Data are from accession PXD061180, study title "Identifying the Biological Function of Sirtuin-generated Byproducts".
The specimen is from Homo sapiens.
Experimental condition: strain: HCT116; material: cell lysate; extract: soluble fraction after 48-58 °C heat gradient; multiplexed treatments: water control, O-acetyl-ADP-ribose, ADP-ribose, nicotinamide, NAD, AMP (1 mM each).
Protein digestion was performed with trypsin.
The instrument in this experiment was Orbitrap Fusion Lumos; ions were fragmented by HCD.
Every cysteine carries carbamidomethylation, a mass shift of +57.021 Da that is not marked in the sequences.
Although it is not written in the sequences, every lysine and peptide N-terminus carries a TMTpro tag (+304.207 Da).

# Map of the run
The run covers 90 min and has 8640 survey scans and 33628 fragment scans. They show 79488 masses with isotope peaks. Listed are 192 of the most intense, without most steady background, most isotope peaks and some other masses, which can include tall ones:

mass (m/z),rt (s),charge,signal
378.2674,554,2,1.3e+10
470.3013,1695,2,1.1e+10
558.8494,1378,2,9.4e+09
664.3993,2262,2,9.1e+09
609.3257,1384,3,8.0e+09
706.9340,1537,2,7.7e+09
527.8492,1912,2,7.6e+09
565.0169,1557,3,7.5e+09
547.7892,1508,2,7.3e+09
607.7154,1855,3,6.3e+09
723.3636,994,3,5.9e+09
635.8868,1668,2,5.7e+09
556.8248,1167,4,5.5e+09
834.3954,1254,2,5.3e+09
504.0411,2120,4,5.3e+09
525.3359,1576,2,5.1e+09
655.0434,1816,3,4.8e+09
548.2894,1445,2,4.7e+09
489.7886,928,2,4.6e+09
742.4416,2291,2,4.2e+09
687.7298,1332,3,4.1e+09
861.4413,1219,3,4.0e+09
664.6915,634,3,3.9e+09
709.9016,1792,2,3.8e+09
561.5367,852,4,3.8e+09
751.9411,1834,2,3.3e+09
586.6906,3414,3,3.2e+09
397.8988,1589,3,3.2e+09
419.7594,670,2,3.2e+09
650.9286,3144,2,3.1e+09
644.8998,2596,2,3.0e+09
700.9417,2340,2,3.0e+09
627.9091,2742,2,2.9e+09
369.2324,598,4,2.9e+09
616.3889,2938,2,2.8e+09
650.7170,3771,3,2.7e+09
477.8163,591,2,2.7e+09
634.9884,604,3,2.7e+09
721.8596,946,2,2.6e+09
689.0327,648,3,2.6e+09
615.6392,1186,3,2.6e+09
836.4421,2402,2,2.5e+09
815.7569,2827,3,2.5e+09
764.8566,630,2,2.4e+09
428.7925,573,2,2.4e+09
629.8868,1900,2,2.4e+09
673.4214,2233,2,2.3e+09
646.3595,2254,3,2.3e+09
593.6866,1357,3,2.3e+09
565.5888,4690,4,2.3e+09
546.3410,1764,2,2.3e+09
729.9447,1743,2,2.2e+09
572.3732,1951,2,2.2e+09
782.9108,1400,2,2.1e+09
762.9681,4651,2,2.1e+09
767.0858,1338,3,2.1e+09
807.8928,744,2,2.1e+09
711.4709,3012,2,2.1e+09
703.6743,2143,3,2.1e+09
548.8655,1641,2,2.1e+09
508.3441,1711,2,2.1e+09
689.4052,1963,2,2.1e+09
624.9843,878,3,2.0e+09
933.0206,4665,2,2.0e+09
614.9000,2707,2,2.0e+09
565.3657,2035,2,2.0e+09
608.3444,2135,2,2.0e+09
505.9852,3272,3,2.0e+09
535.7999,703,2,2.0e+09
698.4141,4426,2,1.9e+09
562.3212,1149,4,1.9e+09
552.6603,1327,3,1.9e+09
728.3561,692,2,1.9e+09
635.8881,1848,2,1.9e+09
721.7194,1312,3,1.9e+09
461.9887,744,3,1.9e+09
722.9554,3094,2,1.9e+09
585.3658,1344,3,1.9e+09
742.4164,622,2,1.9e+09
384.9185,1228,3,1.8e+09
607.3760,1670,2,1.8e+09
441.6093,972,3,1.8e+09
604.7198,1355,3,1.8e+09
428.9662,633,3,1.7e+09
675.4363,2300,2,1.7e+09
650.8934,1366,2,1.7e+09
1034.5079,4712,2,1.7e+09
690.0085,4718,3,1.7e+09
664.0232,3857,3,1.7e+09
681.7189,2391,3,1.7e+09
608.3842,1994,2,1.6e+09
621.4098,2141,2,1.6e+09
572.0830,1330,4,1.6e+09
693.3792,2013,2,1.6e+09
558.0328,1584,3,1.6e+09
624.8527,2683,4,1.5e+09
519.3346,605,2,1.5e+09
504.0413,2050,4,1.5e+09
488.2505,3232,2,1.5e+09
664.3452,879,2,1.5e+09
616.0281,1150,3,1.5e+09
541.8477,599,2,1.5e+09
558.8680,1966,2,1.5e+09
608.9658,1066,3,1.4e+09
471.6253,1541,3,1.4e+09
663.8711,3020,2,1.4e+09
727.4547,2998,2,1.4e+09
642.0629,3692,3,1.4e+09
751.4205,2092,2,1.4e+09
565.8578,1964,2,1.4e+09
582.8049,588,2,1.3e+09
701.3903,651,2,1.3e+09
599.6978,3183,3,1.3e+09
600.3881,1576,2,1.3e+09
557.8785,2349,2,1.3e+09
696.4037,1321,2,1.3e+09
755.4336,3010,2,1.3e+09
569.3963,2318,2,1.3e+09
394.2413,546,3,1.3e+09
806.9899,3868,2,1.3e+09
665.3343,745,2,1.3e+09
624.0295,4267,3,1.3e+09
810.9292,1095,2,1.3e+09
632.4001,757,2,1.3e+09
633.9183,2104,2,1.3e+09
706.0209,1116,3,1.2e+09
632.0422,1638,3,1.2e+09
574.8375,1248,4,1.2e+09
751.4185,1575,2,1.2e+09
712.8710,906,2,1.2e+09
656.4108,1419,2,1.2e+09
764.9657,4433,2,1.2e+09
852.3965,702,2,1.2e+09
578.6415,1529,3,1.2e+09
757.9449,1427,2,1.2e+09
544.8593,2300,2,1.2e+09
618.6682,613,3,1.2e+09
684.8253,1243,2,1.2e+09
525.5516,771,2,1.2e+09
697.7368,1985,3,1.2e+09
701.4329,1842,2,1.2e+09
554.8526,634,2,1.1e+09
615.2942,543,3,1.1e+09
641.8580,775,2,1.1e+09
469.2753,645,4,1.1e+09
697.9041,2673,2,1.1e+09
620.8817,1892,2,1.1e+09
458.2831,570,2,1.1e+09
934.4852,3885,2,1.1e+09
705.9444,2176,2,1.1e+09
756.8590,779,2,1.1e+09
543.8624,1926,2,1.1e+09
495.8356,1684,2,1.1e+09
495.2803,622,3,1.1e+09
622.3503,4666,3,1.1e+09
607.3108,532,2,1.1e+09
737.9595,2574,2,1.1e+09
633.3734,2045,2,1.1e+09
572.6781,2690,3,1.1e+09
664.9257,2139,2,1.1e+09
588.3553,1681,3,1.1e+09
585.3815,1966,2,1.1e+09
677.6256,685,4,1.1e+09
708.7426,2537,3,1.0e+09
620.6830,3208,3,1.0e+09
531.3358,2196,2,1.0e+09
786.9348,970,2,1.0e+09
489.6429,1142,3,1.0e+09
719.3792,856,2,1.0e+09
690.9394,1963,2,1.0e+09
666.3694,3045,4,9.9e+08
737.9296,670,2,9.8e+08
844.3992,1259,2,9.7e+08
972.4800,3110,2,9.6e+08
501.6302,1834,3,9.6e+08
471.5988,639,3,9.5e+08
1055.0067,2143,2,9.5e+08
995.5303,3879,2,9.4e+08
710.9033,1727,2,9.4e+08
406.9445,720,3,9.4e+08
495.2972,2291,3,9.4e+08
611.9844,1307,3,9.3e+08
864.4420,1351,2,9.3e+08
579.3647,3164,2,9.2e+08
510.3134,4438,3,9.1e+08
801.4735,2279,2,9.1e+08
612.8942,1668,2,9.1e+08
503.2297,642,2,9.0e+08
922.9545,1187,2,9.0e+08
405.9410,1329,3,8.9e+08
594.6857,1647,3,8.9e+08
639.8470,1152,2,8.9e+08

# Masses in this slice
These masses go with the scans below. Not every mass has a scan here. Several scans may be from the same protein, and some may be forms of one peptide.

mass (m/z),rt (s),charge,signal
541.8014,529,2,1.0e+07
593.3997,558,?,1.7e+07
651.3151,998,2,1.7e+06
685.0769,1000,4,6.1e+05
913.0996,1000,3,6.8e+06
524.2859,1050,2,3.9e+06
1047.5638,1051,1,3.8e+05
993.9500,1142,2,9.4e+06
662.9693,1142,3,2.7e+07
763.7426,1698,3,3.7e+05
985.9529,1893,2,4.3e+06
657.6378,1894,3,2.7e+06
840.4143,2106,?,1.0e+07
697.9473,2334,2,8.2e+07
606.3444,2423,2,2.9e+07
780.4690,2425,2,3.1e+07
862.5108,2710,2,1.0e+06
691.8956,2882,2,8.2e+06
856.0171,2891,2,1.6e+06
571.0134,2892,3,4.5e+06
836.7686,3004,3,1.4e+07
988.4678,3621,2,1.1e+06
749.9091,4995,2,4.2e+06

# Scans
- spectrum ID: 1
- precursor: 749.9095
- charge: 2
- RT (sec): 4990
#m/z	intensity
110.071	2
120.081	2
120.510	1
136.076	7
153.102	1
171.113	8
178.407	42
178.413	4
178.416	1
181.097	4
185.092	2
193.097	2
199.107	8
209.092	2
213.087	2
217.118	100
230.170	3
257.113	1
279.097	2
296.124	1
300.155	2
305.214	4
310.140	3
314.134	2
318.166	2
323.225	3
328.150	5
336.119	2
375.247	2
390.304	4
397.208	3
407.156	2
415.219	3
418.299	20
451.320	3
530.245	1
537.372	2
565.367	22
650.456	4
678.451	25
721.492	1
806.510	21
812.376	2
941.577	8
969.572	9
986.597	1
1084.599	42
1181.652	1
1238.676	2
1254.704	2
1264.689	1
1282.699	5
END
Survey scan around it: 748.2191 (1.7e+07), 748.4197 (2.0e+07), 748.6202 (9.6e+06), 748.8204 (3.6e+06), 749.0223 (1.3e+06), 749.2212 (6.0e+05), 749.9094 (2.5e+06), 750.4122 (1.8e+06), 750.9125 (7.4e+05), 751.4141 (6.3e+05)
Interpreted peaks: 217.12 y2; 318.17 y3; 415.22 y4; 530.25 y5; 418.30 b1; 565.37 b2; 678.45 b3; 806.51 b5; 969.57 b6; 1084.60 b7; 1181.65 b8; 1282.70 b9; 199.11 y2-H2O; 300.16 y3-H2O; 397.21 y4-H2O; 1264.69 b9-H2O; 390.30 a1; 537.37 a2; 650.46 a3; 941.58 a6; 1254.70 a9; 185.09 int. DP-CO; 213.09 int. DP; 279.10 int. YD; 296.12 int. DPT-H2O; 314.13 int. DPT; 336.12 int. GYD; 407.16 int. AGYD; 120.08 imm(F); 136.08 imm(Y); 305.21 cleaved tag
Proposed peptide: LFLAGYDPTPT
Probability: 0.99
Protein: Vacuolar protein sorting-associated protein 26A (VPS26A, O75436)

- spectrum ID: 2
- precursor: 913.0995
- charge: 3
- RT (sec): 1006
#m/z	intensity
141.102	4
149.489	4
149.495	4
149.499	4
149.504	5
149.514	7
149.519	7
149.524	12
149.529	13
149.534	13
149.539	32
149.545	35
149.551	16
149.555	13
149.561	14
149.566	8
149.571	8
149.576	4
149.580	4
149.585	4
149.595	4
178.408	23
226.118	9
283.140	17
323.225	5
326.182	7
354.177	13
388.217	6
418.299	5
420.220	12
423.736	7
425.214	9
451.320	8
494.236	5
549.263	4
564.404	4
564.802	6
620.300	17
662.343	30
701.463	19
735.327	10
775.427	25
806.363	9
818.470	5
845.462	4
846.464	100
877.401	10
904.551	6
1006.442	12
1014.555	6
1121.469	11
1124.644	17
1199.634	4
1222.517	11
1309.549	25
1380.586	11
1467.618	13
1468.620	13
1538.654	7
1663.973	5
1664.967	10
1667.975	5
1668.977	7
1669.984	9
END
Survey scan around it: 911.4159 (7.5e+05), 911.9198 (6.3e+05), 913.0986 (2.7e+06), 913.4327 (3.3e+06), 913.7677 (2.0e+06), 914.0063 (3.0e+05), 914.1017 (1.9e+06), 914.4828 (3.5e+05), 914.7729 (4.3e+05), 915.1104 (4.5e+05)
Interpreted peaks: 420.22 y4; 549.26 y5; 620.30 y6; 735.33 y7; 806.36 y8; 877.40 y9; 1006.44 y10; 1121.47 y11; 1222.52 y12; 1309.55 y13; 1380.59 y14; 1467.62 y15; 1538.65 y16; 662.34 b4; 775.43 b5; 846.46 b6; 1014.56 b8; 1199.63 b11; 818.47 a6; 226.12 int. PAG; 283.14 int. PAGG; 354.18 int. PAGGA; 425.21 int. PAGGAA; 1468.62 y15 isotope
Proposed peptide: NAGDLAPAGGAASASTDEAADAESGTR
Probability: 0.99
Protein: CDKN2A-interacting protein (CDKN2AIP, Q9NXV6)

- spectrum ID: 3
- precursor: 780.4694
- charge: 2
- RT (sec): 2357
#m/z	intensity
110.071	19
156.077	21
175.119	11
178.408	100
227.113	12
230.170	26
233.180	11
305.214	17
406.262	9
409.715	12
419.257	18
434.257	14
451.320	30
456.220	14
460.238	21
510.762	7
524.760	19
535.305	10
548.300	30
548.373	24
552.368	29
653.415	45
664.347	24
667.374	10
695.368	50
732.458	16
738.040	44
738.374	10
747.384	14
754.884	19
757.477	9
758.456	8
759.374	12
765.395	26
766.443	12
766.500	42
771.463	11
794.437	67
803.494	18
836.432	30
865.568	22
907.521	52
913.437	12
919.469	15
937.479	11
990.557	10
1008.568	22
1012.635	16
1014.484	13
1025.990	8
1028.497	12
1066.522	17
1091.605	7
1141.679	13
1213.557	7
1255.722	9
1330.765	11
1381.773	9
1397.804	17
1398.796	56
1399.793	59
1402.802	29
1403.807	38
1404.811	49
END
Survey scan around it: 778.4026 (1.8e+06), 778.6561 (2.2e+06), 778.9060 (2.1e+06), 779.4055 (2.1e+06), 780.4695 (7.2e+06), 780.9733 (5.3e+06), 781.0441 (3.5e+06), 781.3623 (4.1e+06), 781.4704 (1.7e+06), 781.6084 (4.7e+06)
Interpreted peaks: 451.32 y1; 552.37 y2; 653.42 y3; 766.50 y4; 865.57 y5; 1012.64 y6; 1141.68 y7; 419.26 b1; 548.30 b2; 695.37 b3; 794.44 b4; 907.52 b5; 1008.57 b6; 990.56 b6-H2O; 1091.61 b7-H2O; 667.37 a3; 766.44 a4; 771.46 parent-H2O++; 305.21 cleaved tag
Proposed peptide: NEFVLTTK
Probability: 0.99
Protein: ATP-dependent RNA helicase DHX15 (DHX15, O43143)

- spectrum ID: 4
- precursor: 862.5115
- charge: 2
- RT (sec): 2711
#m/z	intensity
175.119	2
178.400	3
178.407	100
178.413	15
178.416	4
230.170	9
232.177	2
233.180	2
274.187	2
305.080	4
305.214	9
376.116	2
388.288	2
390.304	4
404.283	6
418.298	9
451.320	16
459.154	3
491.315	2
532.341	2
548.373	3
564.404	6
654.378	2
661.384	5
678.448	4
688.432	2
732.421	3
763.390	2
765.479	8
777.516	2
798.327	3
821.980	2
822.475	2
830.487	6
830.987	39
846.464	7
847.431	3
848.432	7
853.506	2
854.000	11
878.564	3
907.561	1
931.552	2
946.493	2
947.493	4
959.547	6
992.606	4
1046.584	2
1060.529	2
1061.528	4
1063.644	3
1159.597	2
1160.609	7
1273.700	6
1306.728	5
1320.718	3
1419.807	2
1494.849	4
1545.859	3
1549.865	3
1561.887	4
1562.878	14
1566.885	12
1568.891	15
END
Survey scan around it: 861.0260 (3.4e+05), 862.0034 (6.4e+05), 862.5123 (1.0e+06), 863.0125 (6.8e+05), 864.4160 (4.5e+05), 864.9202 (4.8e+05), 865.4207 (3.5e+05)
Interpreted peaks: 451.32 y1; 564.40 y2; 678.45 y3; 765.48 y4; 878.56 y5; 992.61 y6; 1063.64 y7; 1306.73 y9; 418.30 b1; 532.34 b2; 661.38 b3; 732.42 b4; 846.46 b5; 959.55 b6; 1046.58 b7; 1273.70 b9; 390.30 a1; 931.55 a6; 853.51 parent-H2O++; 854.00 parent-NH3++; 305.21 cleaved tag
Proposed peptide: LNEANLSNLK
Probability: 0.99
Protein: Proteasome activator complex subunit 1 (PSME1, Q06323)

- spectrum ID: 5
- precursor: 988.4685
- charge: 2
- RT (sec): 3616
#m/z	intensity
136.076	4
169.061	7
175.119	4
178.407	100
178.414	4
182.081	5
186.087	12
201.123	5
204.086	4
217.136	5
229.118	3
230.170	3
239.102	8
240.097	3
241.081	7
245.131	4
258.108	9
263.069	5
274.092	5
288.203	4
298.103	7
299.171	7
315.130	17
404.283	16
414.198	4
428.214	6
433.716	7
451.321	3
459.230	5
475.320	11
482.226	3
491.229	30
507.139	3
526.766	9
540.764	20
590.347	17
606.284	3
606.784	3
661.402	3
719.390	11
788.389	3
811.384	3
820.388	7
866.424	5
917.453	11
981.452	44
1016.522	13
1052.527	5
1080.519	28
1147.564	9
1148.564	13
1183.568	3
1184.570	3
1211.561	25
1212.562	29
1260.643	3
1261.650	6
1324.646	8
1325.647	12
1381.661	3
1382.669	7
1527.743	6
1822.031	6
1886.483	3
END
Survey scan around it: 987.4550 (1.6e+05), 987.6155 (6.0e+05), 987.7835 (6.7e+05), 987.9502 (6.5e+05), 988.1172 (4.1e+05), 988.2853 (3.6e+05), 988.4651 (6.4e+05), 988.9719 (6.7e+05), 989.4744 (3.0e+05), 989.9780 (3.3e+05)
Interpreted peaks: 182.08 y1; 239.10 y2; 404.28 b1; 475.32 b2; 590.35 b3; 719.39 b4; 866.42 b5; 981.45 b6; 1080.52 b7; 1211.56 b8; 1324.65 b9; 1381.66 b10; 917.45 b6-CH4SO; 1016.52 b7-CH4SO; 1147.56 b8-CH4SO; 1260.64 b9-CH4SO; 1052.53 a7; 1183.57 a8; 299.17 int. LGQ; 315.13 int. GQE; 414.20 int. GQEV; 428.21 int. LGQE; 459.23 int. DVML; 507.14 int. DEM(ox)D; 136.08 imm(Y); 1184.57 a8 isotope; 1212.56 b8 isotope; 1325.65 b9 isotope
Proposed peptide: VADEM(ox)DVMLGQEVGY
Probability: 0.99
Protein: ATP-dependent RNA helicase DHX15 (DHX15, O43143)

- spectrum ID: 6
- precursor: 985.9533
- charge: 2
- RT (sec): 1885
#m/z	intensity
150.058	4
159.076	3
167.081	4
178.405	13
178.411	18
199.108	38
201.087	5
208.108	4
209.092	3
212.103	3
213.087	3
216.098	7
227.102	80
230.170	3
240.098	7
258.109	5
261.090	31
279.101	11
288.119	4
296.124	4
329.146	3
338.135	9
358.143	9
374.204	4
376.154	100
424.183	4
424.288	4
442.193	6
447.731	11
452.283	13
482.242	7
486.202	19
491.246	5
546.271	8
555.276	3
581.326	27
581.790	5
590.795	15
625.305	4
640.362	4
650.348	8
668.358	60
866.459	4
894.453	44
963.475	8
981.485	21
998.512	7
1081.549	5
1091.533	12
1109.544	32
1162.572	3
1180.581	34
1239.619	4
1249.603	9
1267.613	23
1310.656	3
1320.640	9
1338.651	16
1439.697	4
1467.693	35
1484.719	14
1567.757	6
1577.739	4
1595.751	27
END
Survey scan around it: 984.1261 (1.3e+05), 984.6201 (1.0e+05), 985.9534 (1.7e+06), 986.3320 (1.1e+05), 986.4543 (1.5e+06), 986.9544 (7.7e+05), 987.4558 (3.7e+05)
Interpreted peaks: 150.06 y1; 279.10 y2; 376.15 y3; 452.28 b1; 581.33 b2; 668.36 b3; 894.45 b5; 981.49 b6; 1109.54 b7; 1180.58 b8; 1267.61 b9; 1338.65 b10; 1467.69 b11; 1595.75 b12; 261.09 y2-H2O; 358.14 y3-H2O; 486.20 y4-H2O; 650.35 b3-H2O; 963.48 b6-H2O; 1091.53 b7-H2O; 1162.57 b8-H2O; 1249.60 b9-H2O; 1320.64 b10-H2O; 1577.74 b12-H2O; 424.29 a1; 640.36 a3; 866.46 a5; 1081.55 a7; 1239.62 a9; 1310.66 a10; 1439.70 a11; 1567.76 a12; 159.08 int. AS; 199.11 int. PE-CO; 201.09 int. AE; 209.09 int. PE-H2O; 216.10 int. SQ; 227.10 int. PE; 240.10 int. EQ-H2O; 258.11 int. EQ; 288.12 int. SAE; 329.15 int. AEQ; 442.19 int. PESQ
Proposed peptide: FESPESQASAEQPEM
Probability: 0.99
Protein: Vacuolar protein sorting-associated protein 26A (VPS26A, O75436)

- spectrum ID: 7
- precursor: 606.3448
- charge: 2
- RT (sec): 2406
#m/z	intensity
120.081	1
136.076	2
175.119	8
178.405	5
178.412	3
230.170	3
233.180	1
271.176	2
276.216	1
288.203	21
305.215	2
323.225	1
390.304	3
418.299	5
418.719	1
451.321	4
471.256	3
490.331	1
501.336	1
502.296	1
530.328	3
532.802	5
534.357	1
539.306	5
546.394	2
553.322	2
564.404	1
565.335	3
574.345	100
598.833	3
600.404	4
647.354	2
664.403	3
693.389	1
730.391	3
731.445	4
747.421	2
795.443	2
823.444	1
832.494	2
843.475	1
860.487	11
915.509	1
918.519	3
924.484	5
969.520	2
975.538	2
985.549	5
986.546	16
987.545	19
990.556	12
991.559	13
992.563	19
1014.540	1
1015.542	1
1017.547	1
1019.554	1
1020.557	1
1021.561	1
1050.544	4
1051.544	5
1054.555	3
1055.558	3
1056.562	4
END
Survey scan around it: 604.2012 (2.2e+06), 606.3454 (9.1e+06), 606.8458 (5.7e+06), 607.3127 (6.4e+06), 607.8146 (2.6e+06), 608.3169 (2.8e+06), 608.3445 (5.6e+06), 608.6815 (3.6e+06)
Interpreted peaks: 175.12 y1; 288.20 y2; 647.35 y5; 418.30 b1; 565.34 b2; 664.40 b3; 795.44 b4; 924.48 b5; 271.18 y2-NH3; 730.39 y6-CH4SO; 501.34 b2-CH4SO; 600.40 b3-CH4SO; 731.45 b4-CH4SO; 860.49 b5-CH4SO; 1019.55 b6-H2O; 390.30 a1; 574.35 parent-CH4SO++; 305.22 cleaved tag; 1020.56 b6-H2O isotope; 1021.56 b6-H2O 2nd isotope
Proposed peptide: LM(ox)VMEIR
Probability: 0.99
Protein: Proteasome activator complex subunit 1 (PSME1, Q06323)

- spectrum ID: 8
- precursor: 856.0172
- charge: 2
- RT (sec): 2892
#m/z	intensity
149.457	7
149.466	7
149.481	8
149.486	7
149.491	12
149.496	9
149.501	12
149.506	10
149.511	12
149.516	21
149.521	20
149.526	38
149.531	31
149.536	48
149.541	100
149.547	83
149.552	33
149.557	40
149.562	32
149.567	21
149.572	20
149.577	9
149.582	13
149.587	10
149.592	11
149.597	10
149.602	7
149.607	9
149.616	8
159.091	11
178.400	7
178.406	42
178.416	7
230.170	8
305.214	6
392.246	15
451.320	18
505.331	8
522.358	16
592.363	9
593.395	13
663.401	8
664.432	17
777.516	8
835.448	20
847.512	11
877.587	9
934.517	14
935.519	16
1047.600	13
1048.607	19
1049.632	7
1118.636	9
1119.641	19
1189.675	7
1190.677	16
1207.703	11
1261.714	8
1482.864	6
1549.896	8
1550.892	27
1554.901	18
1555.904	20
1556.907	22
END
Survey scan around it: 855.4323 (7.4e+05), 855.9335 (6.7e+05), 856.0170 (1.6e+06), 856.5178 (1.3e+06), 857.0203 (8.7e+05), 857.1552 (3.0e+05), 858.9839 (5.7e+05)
Interpreted peaks: 451.32 y1; 522.36 y2; 593.40 y3; 664.43 y4; 777.52 y5; 392.25 b1; 505.33 b2; 592.36 b3; 663.40 b4; 835.45 b6; 934.52 b7; 1047.60 b8; 1118.64 b9; 1189.68 b10; 305.21 cleaved tag; 935.52 b7 isotope
Proposed peptide: SISAGDVIAAAK
Probability: 0.99
Protein: Dihydropyrimidinase-related protein 5 (DPYSL5, Q9BPU6)

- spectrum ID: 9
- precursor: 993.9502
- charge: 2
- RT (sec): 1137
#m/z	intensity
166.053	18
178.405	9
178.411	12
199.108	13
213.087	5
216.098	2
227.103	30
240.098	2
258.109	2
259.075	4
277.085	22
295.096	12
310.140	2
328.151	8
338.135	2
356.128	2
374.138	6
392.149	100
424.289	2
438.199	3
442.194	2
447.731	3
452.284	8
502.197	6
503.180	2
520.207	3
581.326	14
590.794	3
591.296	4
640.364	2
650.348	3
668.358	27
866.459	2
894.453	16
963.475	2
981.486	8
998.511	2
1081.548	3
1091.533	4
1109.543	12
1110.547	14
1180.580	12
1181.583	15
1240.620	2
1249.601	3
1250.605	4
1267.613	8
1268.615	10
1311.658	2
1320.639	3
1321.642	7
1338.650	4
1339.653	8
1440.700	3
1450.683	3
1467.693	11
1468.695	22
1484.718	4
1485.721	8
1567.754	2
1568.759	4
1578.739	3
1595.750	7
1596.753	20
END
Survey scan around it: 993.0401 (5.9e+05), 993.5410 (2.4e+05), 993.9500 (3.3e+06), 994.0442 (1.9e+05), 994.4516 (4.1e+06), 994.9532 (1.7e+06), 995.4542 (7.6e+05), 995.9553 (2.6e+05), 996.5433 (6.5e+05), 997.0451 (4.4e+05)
Against scan 6, the neutral mass is about 15.99 Da heavier. The peaks in common include scan 6's b5, b6, b7, b8, b9, b10, b11 and b12. Shifted by that mass: scan 6's y1 to 166.05, y2 to 295.10, y3 to 392.15.
Interpreted peaks: 166.05 y1; 295.10 y2; 392.15 y3; 520.21 y4; 452.28 b1; 581.33 b2; 668.36 b3; 894.45 b5; 981.49 b6; 1109.54 b7; 1180.58 b8; 1267.61 b9; 1338.65 b10; 1467.69 b11; 1595.75 b12; 277.09 y2-H2O; 328.15 y3-CH4SO; 374.14 y3-H2O; 502.20 y4-H2O; 503.18 y4-NH3; 650.35 b3-H2O; 963.48 b6-H2O; 1091.53 b7-H2O; 1249.60 b9-H2O; 1320.64 b10-H2O; 424.29 a1; 640.36 a3; 866.46 a5; 1081.55 a7; 1567.75 a12; 199.11 int. PE-CO; 216.10 int. SQ; 227.10 int. PE; 240.10 int. EQ-H2O; 258.11 int. EQ; 442.19 int. PESQ; 1110.55 b7 isotope; 1181.58 b8 isotope; 1250.61 b9-H2O isotope; 1268.62 b9 isotope
Proposed peptide: FESPESQASAEQPEM(ox)
Probability: 0.99
Protein: Vacuolar protein sorting-associated protein 26A (VPS26A, O75436)

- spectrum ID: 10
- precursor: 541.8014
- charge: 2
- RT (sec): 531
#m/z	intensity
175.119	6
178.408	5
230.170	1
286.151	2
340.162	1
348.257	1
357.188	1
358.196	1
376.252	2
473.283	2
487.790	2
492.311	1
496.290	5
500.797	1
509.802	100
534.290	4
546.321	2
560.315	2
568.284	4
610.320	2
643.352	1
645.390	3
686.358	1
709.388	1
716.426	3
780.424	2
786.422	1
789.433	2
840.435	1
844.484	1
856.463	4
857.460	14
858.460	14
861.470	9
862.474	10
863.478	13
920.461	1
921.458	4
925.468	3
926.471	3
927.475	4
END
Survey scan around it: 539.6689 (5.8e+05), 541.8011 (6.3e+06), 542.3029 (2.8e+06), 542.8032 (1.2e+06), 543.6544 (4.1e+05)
Interpreted peaks: 175.12 y1; 473.28 y4; 560.32 y5; 376.25 b1; 610.32 b3; 709.39 b4; 780.42 b5; 286.15 y2-NH3; 357.19 y3-NH3; 643.35 y6-CH4SO; 546.32 b3-CH4SO; 645.39 b4-CH4SO; 716.43 b5-CH4SO; 844.48 b6-CH4SO; 348.26 a1; 509.80 parent-CH4SO++
Proposed peptide: AM(ox)SVAQR
Probability: 0.90
Protein: ATP-dependent RNA helicase DHX15 (DHX15, O43143)

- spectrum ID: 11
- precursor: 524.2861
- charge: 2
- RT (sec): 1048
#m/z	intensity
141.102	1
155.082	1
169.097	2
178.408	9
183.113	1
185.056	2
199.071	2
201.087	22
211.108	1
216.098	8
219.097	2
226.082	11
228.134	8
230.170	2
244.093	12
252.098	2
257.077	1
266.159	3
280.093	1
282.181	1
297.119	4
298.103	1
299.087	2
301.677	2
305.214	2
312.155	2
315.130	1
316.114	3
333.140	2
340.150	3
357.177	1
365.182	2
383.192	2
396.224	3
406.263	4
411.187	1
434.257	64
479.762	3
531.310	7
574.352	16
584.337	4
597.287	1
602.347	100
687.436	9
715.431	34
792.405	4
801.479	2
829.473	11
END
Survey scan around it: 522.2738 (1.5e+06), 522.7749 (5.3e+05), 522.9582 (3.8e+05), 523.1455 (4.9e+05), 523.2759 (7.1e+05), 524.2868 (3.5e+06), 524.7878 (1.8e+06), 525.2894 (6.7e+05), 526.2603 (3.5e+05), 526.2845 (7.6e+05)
Interpreted peaks: 219.10 y2; 333.14 y3; 434.26 b1; 531.31 b2; 602.35 b3; 715.43 b4; 829.47 b5; 201.09 y2-H2O; 315.13 y3-H2O; 316.11 y3-NH3; 597.29 y6-NH3; 584.34 b3-H2O; 406.26 a1; 574.35 a3; 687.44 a4; 801.48 a5; 141.10 int. PA-CO; 169.10 int. PA; 216.10 int. NE-CO; 226.08 int. NE-H2O; 228.13 int. LN; 244.09 int. NE; 282.18 int. PAL; 357.18 int. LNE; 396.22 int. PALN; 305.21 cleaved tag
Proposed peptide: EPALNEA
Probability: 0.95
Protein: Proteasome activator complex subunit 1 (PSME1, Q06323)

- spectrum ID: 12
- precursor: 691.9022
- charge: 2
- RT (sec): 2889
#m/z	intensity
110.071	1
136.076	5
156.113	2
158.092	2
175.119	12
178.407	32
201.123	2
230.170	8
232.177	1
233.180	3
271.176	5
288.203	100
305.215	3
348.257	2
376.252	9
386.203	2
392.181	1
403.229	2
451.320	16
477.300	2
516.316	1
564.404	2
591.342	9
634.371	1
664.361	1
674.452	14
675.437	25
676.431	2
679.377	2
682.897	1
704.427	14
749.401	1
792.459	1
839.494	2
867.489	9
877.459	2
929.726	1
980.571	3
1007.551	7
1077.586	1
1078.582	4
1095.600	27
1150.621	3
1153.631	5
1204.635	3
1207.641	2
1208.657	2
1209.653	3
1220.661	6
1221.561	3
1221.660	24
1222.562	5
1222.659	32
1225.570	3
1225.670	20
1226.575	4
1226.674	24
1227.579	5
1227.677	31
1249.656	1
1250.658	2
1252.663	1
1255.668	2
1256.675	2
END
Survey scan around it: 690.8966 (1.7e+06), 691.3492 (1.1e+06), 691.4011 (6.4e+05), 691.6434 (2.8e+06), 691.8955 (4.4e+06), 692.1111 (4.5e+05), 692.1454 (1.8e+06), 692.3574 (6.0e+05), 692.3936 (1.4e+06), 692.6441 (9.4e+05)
Interpreted peaks: 175.12 y1; 288.20 y2; 403.23 y3; 516.32 y4; 679.38 y5; 792.46 y6; 1007.55 y8; 376.25 b1; 477.30 b2; 591.34 b3; 704.43 b4; 867.49 b5; 980.57 b6; 1095.60 b7; 158.09 y1-NH3; 271.18 y2-NH3; 386.20 y3-NH3; 1077.59 b7-H2O; 1078.58 b7-NH3; 348.26 a1; 676.43 a4; 839.49 a5; 682.90 parent-H2O++; 392.18 int. YLD; 136.08 imm(Y); 305.22 cleaved tag
Proposed peptide: ATNLYLDLR
Probability: 0.99
Protein: EGF domain-specific O-linked N-acetylglucosamine transferase (EOGT, Q5NDL2)

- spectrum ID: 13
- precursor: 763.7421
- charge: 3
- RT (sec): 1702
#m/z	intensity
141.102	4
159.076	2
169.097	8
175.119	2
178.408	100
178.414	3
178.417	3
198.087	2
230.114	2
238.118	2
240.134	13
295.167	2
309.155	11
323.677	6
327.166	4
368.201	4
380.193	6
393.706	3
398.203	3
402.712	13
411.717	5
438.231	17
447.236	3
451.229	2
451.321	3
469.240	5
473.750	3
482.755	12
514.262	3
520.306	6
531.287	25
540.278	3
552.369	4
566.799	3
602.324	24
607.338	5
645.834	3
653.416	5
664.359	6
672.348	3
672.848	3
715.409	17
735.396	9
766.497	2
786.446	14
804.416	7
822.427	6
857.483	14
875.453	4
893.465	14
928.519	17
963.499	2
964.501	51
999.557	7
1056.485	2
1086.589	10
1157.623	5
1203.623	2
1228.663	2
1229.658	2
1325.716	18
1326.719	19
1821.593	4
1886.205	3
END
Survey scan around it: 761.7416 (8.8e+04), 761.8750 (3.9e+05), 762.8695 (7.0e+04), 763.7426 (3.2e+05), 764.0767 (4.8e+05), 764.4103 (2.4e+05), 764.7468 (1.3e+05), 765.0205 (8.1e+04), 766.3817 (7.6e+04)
Interpreted peaks: 175.12 y1; 531.29 y5; 602.32 y6; 715.41 y7; 786.45 y8; 857.48 y9; 928.52 y10; 999.56 y11; 1086.59 y12; 1157.62 y13; 1228.66 y14; 1325.72 y15; 520.31 b3; 607.34 b4; 664.36 b5; 735.40 b6; 822.43 b7; 893.47 b8; 964.50 b9; 1203.62 b12; 514.26 y5-NH3; 804.42 b7-H2O; 875.45 b8-H2O; 141.10 int. AP-CO; 159.08 int. AS; 169.10 int. AP; 230.11 int. ASA; 240.13 int. AAP; 327.17 int. SAAP; 398.20 int. PAASA; 469.24 int. PAASAA; 1229.66 y14 isotope; 1326.72 y15 isotope
Proposed peptide: SGASGASAAPAASAAAALAPSATR
Probability: 0.99
Protein: Centromere protein V (CENPV, Q7Z7K6)

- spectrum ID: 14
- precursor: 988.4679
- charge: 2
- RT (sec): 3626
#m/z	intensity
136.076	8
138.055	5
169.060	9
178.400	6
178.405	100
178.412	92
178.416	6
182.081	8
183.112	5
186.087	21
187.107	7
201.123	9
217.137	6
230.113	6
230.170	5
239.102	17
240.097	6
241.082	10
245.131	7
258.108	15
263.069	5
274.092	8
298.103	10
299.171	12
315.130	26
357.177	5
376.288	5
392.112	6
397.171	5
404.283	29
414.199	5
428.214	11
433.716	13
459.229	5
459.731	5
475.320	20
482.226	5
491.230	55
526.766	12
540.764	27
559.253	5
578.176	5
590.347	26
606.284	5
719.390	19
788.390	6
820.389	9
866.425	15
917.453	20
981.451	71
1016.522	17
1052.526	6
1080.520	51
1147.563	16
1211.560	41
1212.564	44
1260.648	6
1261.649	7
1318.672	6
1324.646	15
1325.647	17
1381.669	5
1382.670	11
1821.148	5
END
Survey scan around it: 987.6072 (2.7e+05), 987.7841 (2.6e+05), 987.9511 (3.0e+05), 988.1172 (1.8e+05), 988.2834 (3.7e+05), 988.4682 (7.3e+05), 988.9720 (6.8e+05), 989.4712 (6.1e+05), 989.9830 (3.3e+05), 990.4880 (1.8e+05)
The same precursor as scan 5 and at about the same time. Shared peaks include that scan's b5, b6, b7, b8, b9, b10, y1 and y2.
Interpreted peaks: 182.08 y1; 239.10 y2; 404.28 b1; 475.32 b2; 590.35 b3; 719.39 b4; 866.43 b5; 981.45 b6; 1080.52 b7; 1211.56 b8; 1324.65 b9; 1381.67 b10; 917.45 b6-CH4SO; 1016.52 b7-CH4SO; 1147.56 b8-CH4SO; 1260.65 b9-CH4SO; 376.29 a1; 1052.53 a7; 299.17 int. LGQ; 315.13 int. GQE; 357.18 int. QEV; 392.11 int. DEM(ox); 414.20 int. GQEV; 428.21 int. LGQE; 459.23 int. DVML; 136.08 imm(Y); 1212.56 b8 isotope; 1261.65 b9-CH4SO isotope; 1325.65 b9 isotope
Proposed peptide: VADEM(ox)DVMLGQEVGY
Probability: 0.99
Protein: ATP-dependent RNA helicase DHX15 (DHX15, O43143)

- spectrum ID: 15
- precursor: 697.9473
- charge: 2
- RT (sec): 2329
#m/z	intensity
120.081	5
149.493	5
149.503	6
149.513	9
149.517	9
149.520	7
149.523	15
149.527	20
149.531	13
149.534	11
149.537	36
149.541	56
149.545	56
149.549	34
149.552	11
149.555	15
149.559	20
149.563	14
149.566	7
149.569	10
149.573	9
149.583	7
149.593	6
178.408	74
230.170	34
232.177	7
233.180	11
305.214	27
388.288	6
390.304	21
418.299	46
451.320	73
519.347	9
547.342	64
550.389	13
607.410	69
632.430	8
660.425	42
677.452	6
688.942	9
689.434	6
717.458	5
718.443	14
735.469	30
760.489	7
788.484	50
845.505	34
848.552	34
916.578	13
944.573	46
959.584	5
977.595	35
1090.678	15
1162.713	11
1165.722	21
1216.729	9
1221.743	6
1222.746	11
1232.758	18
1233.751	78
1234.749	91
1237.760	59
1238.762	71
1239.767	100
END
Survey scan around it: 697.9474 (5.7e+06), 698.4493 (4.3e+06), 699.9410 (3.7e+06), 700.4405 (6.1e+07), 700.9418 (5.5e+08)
Interpreted peaks: 451.32 y1; 550.39 y2; 607.41 y3; 735.47 y4; 848.55 y5; 977.60 y6; 418.30 b1; 547.34 b2; 660.43 b3; 788.48 b4; 845.51 b5; 944.57 b6; 717.46 y4-H2O; 718.44 y4-NH3; 959.58 y6-H2O; 390.30 a1; 519.35 a2; 632.43 a3; 760.49 a4; 916.58 a6; 688.94 parent-H2O++; 689.43 parent-NH3++; 305.21 cleaved tag
Proposed peptide: LELQGVK
Probability: 0.99
Protein: Glyoxalase domain-containing protein 4 (GLOD4, Q9HC38)

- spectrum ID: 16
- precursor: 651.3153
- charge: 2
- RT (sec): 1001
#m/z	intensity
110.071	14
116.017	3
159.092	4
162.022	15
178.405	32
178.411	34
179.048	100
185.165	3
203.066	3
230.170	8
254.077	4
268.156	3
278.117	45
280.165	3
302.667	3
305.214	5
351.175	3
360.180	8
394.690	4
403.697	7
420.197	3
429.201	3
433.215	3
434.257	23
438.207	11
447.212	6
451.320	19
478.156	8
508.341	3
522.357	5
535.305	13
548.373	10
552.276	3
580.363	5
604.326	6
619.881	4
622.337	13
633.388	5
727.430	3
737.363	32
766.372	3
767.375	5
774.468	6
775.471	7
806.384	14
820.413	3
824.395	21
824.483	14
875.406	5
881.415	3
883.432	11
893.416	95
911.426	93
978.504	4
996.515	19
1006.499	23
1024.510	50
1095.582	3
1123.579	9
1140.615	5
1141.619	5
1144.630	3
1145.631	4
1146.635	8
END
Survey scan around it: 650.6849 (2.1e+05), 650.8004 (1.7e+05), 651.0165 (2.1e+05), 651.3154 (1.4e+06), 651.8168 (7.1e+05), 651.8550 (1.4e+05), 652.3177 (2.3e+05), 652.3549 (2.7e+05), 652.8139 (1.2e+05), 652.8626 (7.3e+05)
Interpreted peaks: 179.05 y1; 278.12 y2; 434.26 b1; 535.31 b2; 622.34 b3; 737.36 b4; 824.40 b5; 911.43 b6; 1024.51 b7; 1123.58 b8; 604.33 b3-H2O; 806.38 b5-H2O; 893.42 b6-H2O; 1006.50 b7-H2O; 883.43 a6; 996.52 a7; 1095.58 a8; 203.07 int. SD; 305.21 cleaved tag
Proposed peptide: ETSDSSLVC
Probability: 0.99
Protein: EGF domain-specific O-linked N-acetylglucosamine transferase (EOGT, Q5NDL2)

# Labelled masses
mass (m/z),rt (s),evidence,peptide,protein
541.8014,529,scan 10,AM(ox)SVAQR,DHX15
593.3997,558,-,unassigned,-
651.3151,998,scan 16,ETSDSSLVC,EOGT
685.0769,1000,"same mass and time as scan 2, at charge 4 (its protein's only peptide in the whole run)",NAGDLAPAGGAASASTDEAADAESGTR,CDKN2AIP (rests on one peptide)
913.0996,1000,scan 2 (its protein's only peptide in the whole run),NAGDLAPAGGAASASTDEAADAESGTR,CDKN2AIP (rests on one peptide)
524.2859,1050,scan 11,EPALNEA,PSME1
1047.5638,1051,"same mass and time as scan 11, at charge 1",EPALNEA,PSME1
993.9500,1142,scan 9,FESPESQASAEQPEM(ox),VPS26A
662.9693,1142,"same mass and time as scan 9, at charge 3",FESPESQASAEQPEM(ox),VPS26A
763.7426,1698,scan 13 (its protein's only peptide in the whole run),SGASGASAAPAASAAAALAPSATR,CENPV (rests on one peptide)
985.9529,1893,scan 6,FESPESQASAEQPEM,VPS26A
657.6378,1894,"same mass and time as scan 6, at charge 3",FESPESQASAEQPEM,VPS26A
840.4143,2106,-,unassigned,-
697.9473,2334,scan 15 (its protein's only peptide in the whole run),LELQGVK,GLOD4 (rests on one peptide)
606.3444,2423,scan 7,LM(ox)VMEIR,PSME1
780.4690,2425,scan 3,NEFVLTTK,DHX15
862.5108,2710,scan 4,LNEANLSNLK,PSME1
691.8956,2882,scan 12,ATNLYLDLR,EOGT
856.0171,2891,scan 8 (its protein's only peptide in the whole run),SISAGDVIAAAK,DPYSL5 (rests on one peptide)
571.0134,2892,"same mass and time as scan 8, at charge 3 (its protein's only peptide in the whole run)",SISAGDVIAAAK,DPYSL5 (rests on one peptide)
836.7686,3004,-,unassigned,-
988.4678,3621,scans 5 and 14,VADEM(ox)DVMLGQEVGY,DHX15
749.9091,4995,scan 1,LFLAGYDPTPT,VPS26A

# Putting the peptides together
- Scans 1, 6 and 9: 2 peptides of Vacuolar protein sorting-associated protein 26A (VPS26A, O75436). These scans cover residues 250-260 and 313-327 of its 327 residues.
- Scans 3, 5, 10 and 14: 3 peptides of ATP-dependent RNA helicase DHX15 (DHX15, O43143). These scans cover residues 198-219 and 737-744 of its 795 residues.
- Scans 4, 7 and 11: 3 peptides of Proteasome activator complex subunit 1 (PSME1, Q06323). These scans cover residues 46-58 and 214-220 of its 249 residues.
- Scans 12 and 16: 2 peptides of EGF domain-specific O-linked N-acetylglucosamine transferase (EOGT, Q5NDL2). These scans cover residues 139-147 and 156-164 of its 527 residues.